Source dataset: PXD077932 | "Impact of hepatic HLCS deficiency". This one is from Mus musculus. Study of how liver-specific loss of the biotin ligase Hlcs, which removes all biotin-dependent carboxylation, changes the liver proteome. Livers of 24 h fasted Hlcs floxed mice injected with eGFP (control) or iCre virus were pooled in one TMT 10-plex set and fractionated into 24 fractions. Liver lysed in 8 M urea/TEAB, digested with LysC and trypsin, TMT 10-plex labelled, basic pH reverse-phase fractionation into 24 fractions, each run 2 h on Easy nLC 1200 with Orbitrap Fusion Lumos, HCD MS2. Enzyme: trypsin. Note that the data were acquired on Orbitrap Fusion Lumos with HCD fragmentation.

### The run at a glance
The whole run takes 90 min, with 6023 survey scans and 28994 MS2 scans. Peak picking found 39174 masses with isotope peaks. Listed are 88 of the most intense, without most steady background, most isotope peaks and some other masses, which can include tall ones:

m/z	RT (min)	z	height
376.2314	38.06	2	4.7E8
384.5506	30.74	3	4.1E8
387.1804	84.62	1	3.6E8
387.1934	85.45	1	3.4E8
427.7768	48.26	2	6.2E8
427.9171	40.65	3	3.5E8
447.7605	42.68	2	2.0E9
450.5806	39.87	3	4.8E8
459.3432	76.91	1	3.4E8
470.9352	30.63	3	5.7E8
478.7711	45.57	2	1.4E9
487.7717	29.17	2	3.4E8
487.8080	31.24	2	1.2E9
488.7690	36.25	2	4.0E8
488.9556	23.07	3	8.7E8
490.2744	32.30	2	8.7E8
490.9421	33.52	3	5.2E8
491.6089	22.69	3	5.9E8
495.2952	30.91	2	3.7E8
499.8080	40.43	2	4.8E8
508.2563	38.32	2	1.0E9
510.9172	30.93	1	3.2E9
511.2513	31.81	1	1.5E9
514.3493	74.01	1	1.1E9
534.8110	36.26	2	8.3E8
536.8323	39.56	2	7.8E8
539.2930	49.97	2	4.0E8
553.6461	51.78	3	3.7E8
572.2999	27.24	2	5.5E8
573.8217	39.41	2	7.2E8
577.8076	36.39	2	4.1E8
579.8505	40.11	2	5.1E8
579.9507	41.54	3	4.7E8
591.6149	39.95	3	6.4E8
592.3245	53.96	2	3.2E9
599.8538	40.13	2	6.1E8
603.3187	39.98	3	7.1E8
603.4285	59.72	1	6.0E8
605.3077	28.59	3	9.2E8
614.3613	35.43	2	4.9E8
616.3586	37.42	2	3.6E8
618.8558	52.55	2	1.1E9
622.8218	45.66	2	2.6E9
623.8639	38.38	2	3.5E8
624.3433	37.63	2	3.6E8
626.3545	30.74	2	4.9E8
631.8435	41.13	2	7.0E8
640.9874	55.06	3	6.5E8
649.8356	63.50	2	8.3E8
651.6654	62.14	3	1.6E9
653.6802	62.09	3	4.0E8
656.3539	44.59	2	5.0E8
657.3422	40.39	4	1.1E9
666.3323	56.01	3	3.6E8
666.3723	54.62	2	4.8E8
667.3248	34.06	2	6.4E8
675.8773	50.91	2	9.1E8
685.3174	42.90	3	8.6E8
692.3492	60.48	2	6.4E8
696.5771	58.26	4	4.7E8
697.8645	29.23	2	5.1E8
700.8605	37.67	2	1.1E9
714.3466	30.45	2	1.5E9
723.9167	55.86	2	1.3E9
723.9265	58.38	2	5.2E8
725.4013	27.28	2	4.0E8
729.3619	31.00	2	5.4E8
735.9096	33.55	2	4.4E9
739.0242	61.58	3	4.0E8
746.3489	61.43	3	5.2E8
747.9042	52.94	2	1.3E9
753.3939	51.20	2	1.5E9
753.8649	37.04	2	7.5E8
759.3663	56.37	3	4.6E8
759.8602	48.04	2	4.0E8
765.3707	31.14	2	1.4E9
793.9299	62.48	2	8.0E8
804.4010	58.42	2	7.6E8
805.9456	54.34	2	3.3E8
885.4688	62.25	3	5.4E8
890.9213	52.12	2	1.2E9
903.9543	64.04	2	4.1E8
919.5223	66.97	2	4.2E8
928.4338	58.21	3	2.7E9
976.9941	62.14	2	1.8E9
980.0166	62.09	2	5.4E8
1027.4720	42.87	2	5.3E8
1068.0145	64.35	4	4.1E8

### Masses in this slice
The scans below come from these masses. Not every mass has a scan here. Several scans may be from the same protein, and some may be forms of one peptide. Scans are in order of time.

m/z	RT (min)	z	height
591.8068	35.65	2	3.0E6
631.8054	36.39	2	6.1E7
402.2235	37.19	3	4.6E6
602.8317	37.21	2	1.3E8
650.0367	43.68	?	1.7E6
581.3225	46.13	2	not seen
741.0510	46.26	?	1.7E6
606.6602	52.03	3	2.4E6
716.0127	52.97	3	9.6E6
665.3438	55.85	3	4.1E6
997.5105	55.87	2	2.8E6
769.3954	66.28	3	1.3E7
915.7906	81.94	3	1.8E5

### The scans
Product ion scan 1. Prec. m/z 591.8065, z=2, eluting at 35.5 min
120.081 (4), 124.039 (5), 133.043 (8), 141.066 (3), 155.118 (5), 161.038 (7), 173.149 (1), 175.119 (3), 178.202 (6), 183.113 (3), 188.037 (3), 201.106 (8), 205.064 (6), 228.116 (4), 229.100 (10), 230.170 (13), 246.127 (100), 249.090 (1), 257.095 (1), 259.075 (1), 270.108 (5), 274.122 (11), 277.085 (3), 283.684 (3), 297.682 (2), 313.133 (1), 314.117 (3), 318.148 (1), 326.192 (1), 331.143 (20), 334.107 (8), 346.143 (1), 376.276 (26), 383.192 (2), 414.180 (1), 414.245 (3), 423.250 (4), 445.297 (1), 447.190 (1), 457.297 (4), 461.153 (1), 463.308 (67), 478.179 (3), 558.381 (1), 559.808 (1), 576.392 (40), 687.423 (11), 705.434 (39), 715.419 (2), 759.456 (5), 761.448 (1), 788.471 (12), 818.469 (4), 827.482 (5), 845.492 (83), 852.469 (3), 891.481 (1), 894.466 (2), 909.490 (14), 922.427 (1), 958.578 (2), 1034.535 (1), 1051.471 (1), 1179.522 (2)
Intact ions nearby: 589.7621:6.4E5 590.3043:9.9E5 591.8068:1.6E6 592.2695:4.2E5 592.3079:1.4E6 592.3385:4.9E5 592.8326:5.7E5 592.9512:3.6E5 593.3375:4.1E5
Fragment ions: 246.127 = a2, 845.492 = y6-CH4SO, 463.308 = y2, 576.392 = y3, 705.434 = y4, 376.276 = y1, 331.143 = b3, 909.490 = y6, 230.170 = intact tag, 788.471 = y5-CH4SO, 274.122 = b2, 687.423 = y4-H2O, 133.043 = a1, 334.107 = int GM(ox)E, 205.064 = int GM(ox), 277.085 = int M(ox)E, 478.179 = b4, 852.469 = y5, 958.578 = y7-CH4SO, 445.297 = y2-H2O, 447.190 = int IGM(ox)E, 891.481 = y6-H2O, 558.381 = y3-H2O, 259.075 = int M(ox)E-H2O, 249.090 = int M(ox)E-CO, 318.148 = int IGM(ox), 414.180 = b4-CH4SO, 559.808 = parent-CH4SO 2+, 313.133 = b3-H2O
First choice: C(cam)IGM(ox)ELSK(tmt) 99%
Source protein: Oxysterol-binding protein-related protein 1 (Osbpl1a, Q91XL9)

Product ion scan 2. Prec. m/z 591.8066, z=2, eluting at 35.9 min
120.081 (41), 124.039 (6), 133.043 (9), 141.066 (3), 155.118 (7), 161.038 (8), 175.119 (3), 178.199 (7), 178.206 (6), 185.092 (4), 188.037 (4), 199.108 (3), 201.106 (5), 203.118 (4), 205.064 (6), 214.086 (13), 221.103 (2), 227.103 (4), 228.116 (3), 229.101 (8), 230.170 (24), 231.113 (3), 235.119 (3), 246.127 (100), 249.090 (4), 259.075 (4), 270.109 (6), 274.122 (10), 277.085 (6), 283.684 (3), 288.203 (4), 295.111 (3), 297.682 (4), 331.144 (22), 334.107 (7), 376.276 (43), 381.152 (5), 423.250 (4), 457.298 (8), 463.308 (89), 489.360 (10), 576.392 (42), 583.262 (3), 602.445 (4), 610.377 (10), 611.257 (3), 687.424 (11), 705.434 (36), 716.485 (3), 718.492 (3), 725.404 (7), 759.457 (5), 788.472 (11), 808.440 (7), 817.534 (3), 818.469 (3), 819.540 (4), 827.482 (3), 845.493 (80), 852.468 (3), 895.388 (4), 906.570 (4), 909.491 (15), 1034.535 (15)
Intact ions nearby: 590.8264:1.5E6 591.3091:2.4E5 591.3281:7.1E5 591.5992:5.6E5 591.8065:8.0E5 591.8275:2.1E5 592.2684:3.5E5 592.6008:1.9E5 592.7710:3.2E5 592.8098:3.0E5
Same precursor as scan 1 and at about the same time. Shared peaks include that scan's b2, b3, y1, y2, y3, y4, y5 and y6.
Fragment ions: 246.127 = a2, 463.308 = y2, 845.493 = y6-CH4SO, 376.276 = y1, 576.392 = y3, 705.434 = y4, 230.170 = intact tag, 331.144 = b3, 909.491 = y6, 788.472 = y5-CH4SO, 687.424 = y4-H2O, 274.122 = b2, 133.043 = a1, 334.107 = int GM(ox)E, 277.085 = int M(ox)E, 205.064 = int GM(ox), 249.090 = int M(ox)E-CO, 259.075 = int M(ox)E-H2O, 852.468 = y5
First choice: C(cam)IGM(ox)ELSK(tmt) 99%
Source protein: Oxysterol-binding protein-related protein 1 (Osbpl1a, Q91XL9)

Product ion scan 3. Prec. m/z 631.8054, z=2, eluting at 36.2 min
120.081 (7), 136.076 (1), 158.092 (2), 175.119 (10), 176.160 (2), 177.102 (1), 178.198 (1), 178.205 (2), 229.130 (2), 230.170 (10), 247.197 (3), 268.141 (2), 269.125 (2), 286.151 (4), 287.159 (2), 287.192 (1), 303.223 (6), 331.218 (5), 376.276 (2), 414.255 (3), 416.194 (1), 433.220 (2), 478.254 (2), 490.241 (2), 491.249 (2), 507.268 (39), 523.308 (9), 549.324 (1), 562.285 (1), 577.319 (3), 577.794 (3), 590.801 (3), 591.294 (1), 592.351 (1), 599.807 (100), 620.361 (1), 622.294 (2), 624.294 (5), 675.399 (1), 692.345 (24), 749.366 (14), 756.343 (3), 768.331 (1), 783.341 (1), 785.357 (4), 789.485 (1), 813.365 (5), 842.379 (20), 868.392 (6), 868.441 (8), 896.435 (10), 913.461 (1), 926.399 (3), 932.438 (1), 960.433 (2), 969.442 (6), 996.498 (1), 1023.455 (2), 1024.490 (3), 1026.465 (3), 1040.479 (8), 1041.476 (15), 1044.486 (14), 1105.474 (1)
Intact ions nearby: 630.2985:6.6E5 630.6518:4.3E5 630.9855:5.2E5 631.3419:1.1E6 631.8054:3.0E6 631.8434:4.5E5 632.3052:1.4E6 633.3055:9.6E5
Fragment ions: 599.807 = parent-CH4SO 2+, 507.268 = y4, 692.345 = b4-CH4SO, 749.366 = b5-CH4SO, 896.435 = b6-CH4SO, 175.119 = y1, 230.170 = intact tag, 120.081 = Imm-F, 303.223 = a1, 868.392 = y7-CH4SO, 331.218 = b1, 813.365 = b5, 286.151 = y2-NH3, 785.357 = y6, 1024.490 = b7-CH4SO, 414.255 = b2-CH4SO, 756.343 = b4, 577.319 = b3-CH4SO, 433.220 = y3-NH3, 622.294 = y5, 960.433 = b6, 478.254 = b2, 490.241 = y4-NH3, 158.092 = y1-NH3, 136.076 = Imm-Y, 768.331 = y6-NH3, 932.438 = a6
First choice: (tmt)-TM(ox)YDGFQR 99%
Source protein: Long-chain-fatty-acid--CoA ligase 1 (Acsl1, P41216)

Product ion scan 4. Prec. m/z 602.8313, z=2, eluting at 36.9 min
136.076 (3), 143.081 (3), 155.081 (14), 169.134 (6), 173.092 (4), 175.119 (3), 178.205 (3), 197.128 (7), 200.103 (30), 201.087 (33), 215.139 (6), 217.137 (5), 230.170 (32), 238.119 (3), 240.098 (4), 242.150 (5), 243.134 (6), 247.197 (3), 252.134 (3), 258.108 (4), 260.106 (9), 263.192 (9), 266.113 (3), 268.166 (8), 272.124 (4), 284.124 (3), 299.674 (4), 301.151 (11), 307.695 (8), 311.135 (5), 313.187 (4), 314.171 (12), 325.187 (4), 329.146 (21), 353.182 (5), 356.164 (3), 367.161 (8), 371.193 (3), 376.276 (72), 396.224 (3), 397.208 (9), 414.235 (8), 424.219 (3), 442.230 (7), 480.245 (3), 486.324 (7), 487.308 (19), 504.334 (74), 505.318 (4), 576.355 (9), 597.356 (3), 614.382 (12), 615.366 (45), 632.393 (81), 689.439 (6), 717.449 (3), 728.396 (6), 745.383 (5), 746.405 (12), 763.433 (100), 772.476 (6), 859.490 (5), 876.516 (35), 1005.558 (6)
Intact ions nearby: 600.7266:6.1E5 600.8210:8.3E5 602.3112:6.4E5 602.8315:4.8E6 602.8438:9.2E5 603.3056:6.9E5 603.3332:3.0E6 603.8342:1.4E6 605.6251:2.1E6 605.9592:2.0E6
Fragment ions: 763.433 = y4, 632.393 = y3, 504.334 = y2, 376.276 = y1, 615.366 = y3-NH3, 876.516 = y5, 201.087 = int AE, 230.170 = intact tag, 200.103 = b3, 329.146 = b4, 487.308 = y2-NH3, 614.382 = y3-H2O, 314.171 = int AEL, 746.405 = y4-NH3, 301.151 = a4, 260.106 = int MQ, 414.235 = a5, 486.324 = y2-H2O, 442.230 = b5, 1005.558 = y6, 243.134 = int EL, 215.139 = int EL-CO, 859.490 = y5-NH3, 311.135 = b4-H2O, 173.092 = int AE-CO, 272.124 = int AAE, 143.081 = int AA, 424.219 = b5-H2O
First choice: GAAELMQQK(tmt) 99%
Source protein: Betaine--homocysteine S-methyltransferase 1 (Bhmt, O35490)

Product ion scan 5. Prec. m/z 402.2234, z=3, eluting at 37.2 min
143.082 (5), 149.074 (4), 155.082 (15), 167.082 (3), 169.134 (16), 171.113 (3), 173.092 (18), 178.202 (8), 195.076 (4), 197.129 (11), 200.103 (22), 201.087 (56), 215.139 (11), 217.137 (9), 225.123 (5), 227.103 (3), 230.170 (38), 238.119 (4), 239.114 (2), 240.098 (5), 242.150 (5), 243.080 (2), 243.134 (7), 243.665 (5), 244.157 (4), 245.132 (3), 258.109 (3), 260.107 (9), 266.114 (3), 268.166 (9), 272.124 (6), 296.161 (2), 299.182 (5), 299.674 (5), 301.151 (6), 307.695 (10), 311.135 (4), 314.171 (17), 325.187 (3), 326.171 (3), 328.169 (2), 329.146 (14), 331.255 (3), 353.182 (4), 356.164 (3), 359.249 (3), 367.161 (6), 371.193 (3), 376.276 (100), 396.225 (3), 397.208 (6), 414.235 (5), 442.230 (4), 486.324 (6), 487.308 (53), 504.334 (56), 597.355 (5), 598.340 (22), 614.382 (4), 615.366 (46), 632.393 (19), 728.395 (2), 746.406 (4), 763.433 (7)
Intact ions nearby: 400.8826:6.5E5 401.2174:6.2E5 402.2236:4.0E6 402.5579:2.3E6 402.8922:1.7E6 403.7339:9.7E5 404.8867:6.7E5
The same neutral mass as scan 4, at another charge and at about the same time. Shared peaks include scan 4's b3, b4, b5, y1, y2, y3 and y4.
Fragment ions: 376.276 = y1, 201.087 = int AE, 504.334 = y2, 487.308 = y2-NH3, 615.366 = y3-NH3, 230.170 = intact tag, 200.103 = b3, 632.393 = y3, 173.092 = int AE-CO, 314.171 = int AEL, 329.146 = b4, 215.139 = int EL-CO, 260.107 = int MQ, 217.137 = int LM-CO, 243.134 = int EL, 763.433 = y4, 301.151 = a4, 486.324 = y2-H2O, 272.124 = int AAE, 225.123 = int EL-H2O, 414.235 = a5, 143.082 = int AA, 311.135 = b4-H2O, 746.406 = y4-NH3, 244.157 = y2-NH3 2+, 614.382 = y3-H2O, 442.230 = b5, 396.225 = parent-H2O 3+, 245.132 = int LM, 359.249 = y1-NH3, 296.161 = int AEL-H2O
First choice: GAAELMQQK(tmt) 99%
Source protein: Betaine--homocysteine S-methyltransferase 1 (Bhmt, O35490)

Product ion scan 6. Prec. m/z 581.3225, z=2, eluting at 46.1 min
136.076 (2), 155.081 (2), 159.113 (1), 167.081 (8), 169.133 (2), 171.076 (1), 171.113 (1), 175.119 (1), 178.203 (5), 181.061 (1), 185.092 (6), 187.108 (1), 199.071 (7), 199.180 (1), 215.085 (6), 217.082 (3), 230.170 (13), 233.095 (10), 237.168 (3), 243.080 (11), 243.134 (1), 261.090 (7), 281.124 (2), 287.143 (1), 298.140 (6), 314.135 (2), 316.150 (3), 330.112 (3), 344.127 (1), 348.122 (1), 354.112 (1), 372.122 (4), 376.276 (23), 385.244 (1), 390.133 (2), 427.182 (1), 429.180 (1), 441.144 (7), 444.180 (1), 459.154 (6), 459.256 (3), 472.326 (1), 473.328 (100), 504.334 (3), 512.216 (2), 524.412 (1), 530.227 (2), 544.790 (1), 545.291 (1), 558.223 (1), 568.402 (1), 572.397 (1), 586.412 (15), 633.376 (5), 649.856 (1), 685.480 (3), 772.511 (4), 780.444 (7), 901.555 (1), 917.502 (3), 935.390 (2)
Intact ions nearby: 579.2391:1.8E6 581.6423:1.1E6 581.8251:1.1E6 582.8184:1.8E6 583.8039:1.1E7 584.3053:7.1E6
Fragment ions: 473.328 = y2, 376.276 = y1, 586.412 = y3, 230.170 = intact tag, 243.080 = b2-H2O, 233.095 = a2, 199.071 = int ES-H2O, 261.090 = b2, 298.140 = int ESV-H2O, 459.154 = b4-H2O, 772.511 = y5, 372.122 = b3-H2O, 330.112 = int MES-H2O, 685.480 = y4, 217.082 = int ES, 316.150 = int ESV, 390.133 = b3, 159.113 = int SV-CO, 901.555 = y6, 568.402 = y3-H2O, 558.223 = b5-H2O, 187.108 = int SV, 348.122 = int MES
First choice: EMESVIPK(tmt) 99%
Source protein: Oxysterol-binding protein-related protein 1 (Osbpl1a, Q91XL9)

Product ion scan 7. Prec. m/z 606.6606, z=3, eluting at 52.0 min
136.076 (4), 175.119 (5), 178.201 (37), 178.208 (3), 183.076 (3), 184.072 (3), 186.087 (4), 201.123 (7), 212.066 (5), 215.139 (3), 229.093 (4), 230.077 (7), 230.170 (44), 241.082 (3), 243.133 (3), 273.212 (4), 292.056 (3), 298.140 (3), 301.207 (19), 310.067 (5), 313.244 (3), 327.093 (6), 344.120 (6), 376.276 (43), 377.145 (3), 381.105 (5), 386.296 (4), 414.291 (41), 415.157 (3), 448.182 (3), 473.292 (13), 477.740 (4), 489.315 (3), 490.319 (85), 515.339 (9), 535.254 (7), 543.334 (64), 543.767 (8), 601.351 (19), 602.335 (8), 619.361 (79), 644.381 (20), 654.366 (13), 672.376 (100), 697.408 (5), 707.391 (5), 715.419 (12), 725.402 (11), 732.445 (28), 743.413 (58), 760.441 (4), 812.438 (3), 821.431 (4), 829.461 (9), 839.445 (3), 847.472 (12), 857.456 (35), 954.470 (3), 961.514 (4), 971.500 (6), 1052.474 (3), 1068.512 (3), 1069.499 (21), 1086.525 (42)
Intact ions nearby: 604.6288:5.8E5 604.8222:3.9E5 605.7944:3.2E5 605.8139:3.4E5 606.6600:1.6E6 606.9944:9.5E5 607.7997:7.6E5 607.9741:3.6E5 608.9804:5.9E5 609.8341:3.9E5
Fragment ions: 672.376 = b4, 490.319 = y2, 619.361 = y3, 543.334 = b3, 743.413 = b5, 230.170 = intact tag, 376.276 = y1, 1086.525 = b8, 414.291 = b2, 857.456 = b6, 732.445 = y4, 1069.499 = b8-NH3, 644.381 = a4, 301.207 = b1, 601.351 = y3-H2O, 473.292 = y2-NH3, 654.366 = b4-H2O, 847.472 = y5, 715.419 = y4-NH3, 725.402 = b5-H2O, 515.339 = a3, 829.461 = y5-H2O, 602.335 = y3-NH3, 230.077 = int ND, 971.500 = b7, 344.120 = int NND, 386.296 = a2, 273.212 = a1, 186.087 = int AN, 961.514 = y6, 229.093 = int NN, 839.445 = b6-H2O, 1068.512 = b8-H2O, 243.133 = int LE, 954.470 = b7-NH3, 415.157 = int ANND, 215.139 = int LE-CO
First choice: (tmt)-ALEEANNDLENK(tmt) 99%
Source protein: Keratin, type I cytoskeletal 9 (KRT9, P35527, Homo sapiens) (or a close relative), a common contaminant

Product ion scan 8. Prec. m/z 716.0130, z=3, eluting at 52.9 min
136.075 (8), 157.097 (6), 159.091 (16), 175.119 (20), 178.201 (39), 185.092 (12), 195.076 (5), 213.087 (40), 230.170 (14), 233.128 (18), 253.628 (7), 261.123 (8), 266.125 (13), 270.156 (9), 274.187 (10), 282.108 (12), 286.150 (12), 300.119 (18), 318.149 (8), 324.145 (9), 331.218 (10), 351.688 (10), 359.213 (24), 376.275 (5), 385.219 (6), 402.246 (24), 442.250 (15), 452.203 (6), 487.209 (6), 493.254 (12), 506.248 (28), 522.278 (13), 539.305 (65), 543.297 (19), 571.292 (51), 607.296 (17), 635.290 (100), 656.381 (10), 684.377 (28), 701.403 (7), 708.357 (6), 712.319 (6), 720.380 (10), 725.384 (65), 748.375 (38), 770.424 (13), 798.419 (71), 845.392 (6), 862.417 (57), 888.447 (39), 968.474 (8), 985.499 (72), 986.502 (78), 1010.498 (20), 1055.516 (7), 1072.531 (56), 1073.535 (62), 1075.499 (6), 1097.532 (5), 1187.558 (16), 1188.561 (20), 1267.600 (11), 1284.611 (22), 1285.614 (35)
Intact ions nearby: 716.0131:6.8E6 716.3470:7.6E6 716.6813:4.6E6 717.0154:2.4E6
Fragment ions: 635.290 = b3, 986.502 = y7 isotope, 985.499 = y7, 798.419 = b5-CH4SO, 725.384 = y5, 539.305 = y4, 1073.535 = y8 isotope, 862.417 = b5, 1072.531 = y8, 571.292 = b3-CH4SO, 213.087 = int PD, 888.447 = y6, 748.375 = b4, 1285.614 = y10 isotope, 506.248 = b2, 684.377 = b4-CH4SO, 359.213 = b1, 402.246 = y3, 1284.611 = y10, 1188.561 = y9 isotope, 1010.498 = b7-CH4SO, 175.119 = y1, 300.119 = int PDS, 233.128 = int PY-CO, 607.296 = a3, 1187.558 = y9, 159.091 = Imm-W, 442.250 = b2-CH4SO, 230.170 = intact tag, 266.125 = int HQ, 522.278 = y4-NH3, 493.254 = y7 2+, 282.108 = int PDS-H2O, 185.092 = int SP, 331.218 = a1, 720.380 = a4, 274.187 = y2, 324.145 = int WH, 270.156 = y4 2+, 261.123 = int PY, 136.075 = Imm-Y, 968.474 = y7-NH3, 157.097 = int SP-CO, 385.219 = y3-NH3, 708.357 = y5-NH3, 845.392 = b5-NH3, 452.203 = int WHQ, 487.209 = int YWH, 712.319 = int PYWHQ, 1097.532 = b8-CH4SO
First choice: (tmt)-EM(ox)ELNPDSPYWHQVR 99%
Source protein: Putative phospholipase B-like 2 (Plbd2, Q3TCN2)

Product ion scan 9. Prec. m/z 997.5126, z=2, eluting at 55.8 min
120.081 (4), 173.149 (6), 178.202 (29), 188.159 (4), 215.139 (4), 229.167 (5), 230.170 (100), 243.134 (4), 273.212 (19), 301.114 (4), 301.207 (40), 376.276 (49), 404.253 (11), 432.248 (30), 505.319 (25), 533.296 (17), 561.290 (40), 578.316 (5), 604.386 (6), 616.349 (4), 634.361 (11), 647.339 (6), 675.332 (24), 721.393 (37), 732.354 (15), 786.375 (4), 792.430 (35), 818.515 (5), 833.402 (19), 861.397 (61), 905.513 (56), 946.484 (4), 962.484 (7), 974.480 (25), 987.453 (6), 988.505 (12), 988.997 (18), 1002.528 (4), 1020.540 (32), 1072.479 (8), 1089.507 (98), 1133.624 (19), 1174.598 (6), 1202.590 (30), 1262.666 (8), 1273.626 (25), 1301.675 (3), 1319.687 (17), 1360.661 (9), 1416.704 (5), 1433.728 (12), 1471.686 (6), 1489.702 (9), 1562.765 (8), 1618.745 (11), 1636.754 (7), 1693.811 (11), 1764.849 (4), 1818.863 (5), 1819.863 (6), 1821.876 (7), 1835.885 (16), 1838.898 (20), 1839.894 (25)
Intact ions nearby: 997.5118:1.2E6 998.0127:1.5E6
Fragment ions: 230.170 = intact tag, 1089.507 = b8, 861.397 = b6, 905.513 = y6, 376.276 = y1, 301.207 = b1, 561.290 = b3, 721.393 = y4, 792.430 = y5, 1020.540 = y7, 432.248 = b2, 1202.590 = b9, 1273.626 = b10, 505.319 = y2, 974.480 = b7, 675.332 = b4, 833.402 = a6, 273.212 = a1, 1133.624 = y8, 988.997 = parent-NH3 2+, 533.296 = a3, 1319.687 = y10, 732.354 = b5, 1433.728 = y11, 988.505 = parent-H2O 2+, 1693.811 = y13, 634.361 = y3, 404.253 = a2, 1618.745 = b13, 1360.661 = b11, 1489.702 = b12, 1072.479 = b8-NH3, 1262.666 = y9, 1562.765 = y12, 1174.598 = a9, 647.339 = a4, 1471.686 = b12-H2O, 1416.704 = y11-NH3, 301.114 = int ENG, 946.484 = a7, 215.139 = int EI-CO, 1002.528 = y7-H2O, 616.349 = y3-H2O, 243.134 = int EI, 1301.675 = y10-H2O
First choice: (tmt)-AMENGEIDLASEEK(tmt) 99%
Source protein: Oxysterol-binding protein-related protein 1 (Osbpl1a, Q91XL9)

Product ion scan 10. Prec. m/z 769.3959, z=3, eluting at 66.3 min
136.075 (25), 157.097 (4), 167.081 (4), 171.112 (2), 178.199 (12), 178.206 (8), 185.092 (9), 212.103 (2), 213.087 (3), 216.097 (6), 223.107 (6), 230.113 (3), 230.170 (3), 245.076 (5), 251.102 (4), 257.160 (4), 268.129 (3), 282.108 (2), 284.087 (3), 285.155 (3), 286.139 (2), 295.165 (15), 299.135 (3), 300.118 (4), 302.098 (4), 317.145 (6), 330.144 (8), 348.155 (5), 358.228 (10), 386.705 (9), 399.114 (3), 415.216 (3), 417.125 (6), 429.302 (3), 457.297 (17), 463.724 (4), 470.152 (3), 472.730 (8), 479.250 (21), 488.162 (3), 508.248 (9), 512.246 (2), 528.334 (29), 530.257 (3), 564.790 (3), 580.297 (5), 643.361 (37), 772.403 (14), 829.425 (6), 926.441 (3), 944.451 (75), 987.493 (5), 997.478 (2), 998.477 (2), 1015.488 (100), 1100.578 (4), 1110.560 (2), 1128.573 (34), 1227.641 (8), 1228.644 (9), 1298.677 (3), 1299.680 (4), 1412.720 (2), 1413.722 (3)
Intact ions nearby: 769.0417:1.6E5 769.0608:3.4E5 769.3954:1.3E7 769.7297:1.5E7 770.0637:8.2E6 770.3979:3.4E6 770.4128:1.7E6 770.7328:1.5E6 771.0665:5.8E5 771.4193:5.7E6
Fragment ions: 1015.488 = b8, 944.451 = b7, 643.361 = b4, 1128.573 = b9, 528.334 = b3, 136.075 = Imm-Y, 479.250 = y4, 457.297 = b2, 295.165 = y2, 772.403 = b5, 358.228 = b1, 1228.644 = b10 isotope, 185.092 = int PS, 1227.641 = b10, 330.144 = int PSY-H2O, 829.425 = b6, 417.125 = int DEGD, 317.145 = int SQT, 216.097 = int SQ, 223.107 = int SY-CO, 348.155 = int PSY, 580.297 = y5, 245.076 = int DE, 987.493 = a8, 1100.578 = a9, 157.097 = int GV, 302.098 = int DEG, 167.081 = int PS-H2O, 1299.680 = b11 isotope, 251.102 = int SY, 285.155 = int VAGG, 926.441 = b7-H2O, 230.170 = intact tag, 1413.722 = b13 isotope, 429.302 = a2, 299.135 = int SQT-H2O, 1298.677 = b11, 284.087 = int DEG-H2O, 230.113 = int QT, 998.477 = b8-H2O isotope, 1412.720 = b13, 997.478 = b8-H2O, 171.112 = int VA, 286.139 = int VAD, 212.103 = int QT-H2O, 1110.560 = b9-H2O
First choice: (tmt)-QVADEGDALVAGGVSQTPSYL 99%
Source protein: Betaine--homocysteine S-methyltransferase 1 (Bhmt, O35490)

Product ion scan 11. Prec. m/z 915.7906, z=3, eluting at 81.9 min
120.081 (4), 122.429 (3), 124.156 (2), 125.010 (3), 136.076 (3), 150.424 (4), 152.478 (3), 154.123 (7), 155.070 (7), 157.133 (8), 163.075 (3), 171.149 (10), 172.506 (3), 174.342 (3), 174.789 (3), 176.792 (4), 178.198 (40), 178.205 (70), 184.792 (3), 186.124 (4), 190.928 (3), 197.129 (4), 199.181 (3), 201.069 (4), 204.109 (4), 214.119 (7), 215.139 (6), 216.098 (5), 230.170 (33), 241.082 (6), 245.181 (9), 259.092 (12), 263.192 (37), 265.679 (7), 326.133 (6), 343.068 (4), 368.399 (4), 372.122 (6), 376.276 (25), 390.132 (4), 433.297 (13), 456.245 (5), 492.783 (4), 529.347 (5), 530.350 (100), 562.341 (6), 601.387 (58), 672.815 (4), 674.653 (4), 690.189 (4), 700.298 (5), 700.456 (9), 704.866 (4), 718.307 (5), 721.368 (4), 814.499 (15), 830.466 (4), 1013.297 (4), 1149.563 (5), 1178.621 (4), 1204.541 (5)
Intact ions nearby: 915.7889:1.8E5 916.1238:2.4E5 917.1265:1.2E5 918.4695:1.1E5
Fragment ions: 530.350 = y3, 601.387 = y4, 230.170 = intact tag, 376.276 = y1, 814.499 = y6, 433.297 = y2, 259.092 = b2, 700.456 = y5, 214.119 = int VN, 265.679 = y3 2+, 241.082 = b2-H2O, 372.122 = b3-H2O, 215.139 = int LT, 700.298 = b6-H2O, 456.245 = int NVEI, 718.307 = b6, 216.098 = int SQ, 1178.621 = y21 2+, 186.124 = int VN-CO, 390.132 = b3, 197.129 = int LT-H2O
First choice: EEMSQLTGQNSGDVNVEINVAPGK(tmt) 90%
Source protein: Keratin, type I cytoskeletal 9 (KRT9, P35527, Homo sapiens) (or a close relative), a common contaminant

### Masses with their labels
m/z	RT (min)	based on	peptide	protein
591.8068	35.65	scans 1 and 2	C(cam)IGM(ox)ELSK(tmt)	Osbpl1a
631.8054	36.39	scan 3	(tmt)-TM(ox)YDGFQR	Acsl1
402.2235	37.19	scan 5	GAAELMQQK(tmt)	Bhmt
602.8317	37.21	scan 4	GAAELMQQK(tmt)	Bhmt
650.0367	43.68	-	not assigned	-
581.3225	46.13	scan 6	EMESVIPK(tmt)	Osbpl1a
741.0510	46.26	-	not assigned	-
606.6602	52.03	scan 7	(tmt)-ALEEANNDLENK(tmt)	KRT9 of Homo sapiens (or a close relative), a contaminant
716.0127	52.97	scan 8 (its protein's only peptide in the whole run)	(tmt)-EM(ox)ELNPDSPYWHQVR	Plbd2 (rests on one peptide)
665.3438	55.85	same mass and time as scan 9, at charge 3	(tmt)-AMENGEIDLASEEK(tmt)	Osbpl1a
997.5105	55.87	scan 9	(tmt)-AMENGEIDLASEEK(tmt)	Osbpl1a
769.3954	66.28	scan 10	(tmt)-QVADEGDALVAGGVSQTPSYL	Bhmt
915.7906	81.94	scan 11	EEMSQLTGQNSGDVNVEINVAPGK(tmt)	KRT9 of Homo sapiens (or a close relative), a contaminant

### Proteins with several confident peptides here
- Scans 1, 2, 6 and 9: 3 peptides of Oxysterol-binding protein-related protein 1 (Osbpl1a, Q91XL9). These scans cover residues 556-563, 862-869 and 880-893 of its 950 residues.
- Scans 4, 5 and 10: 2 peptides of Betaine--homocysteine S-methyltransferase 1 (Bhmt, O35490). These scans cover residues 109-129 and 378-386 of its 407 residues.
- Scans 7 and 11: 2 peptides of Keratin, type I cytoskeletal 9 (KRT9, P35527, Homo sapiens), a common contaminant. These scans cover residues 173-184 and 294-317 of its 623 residues.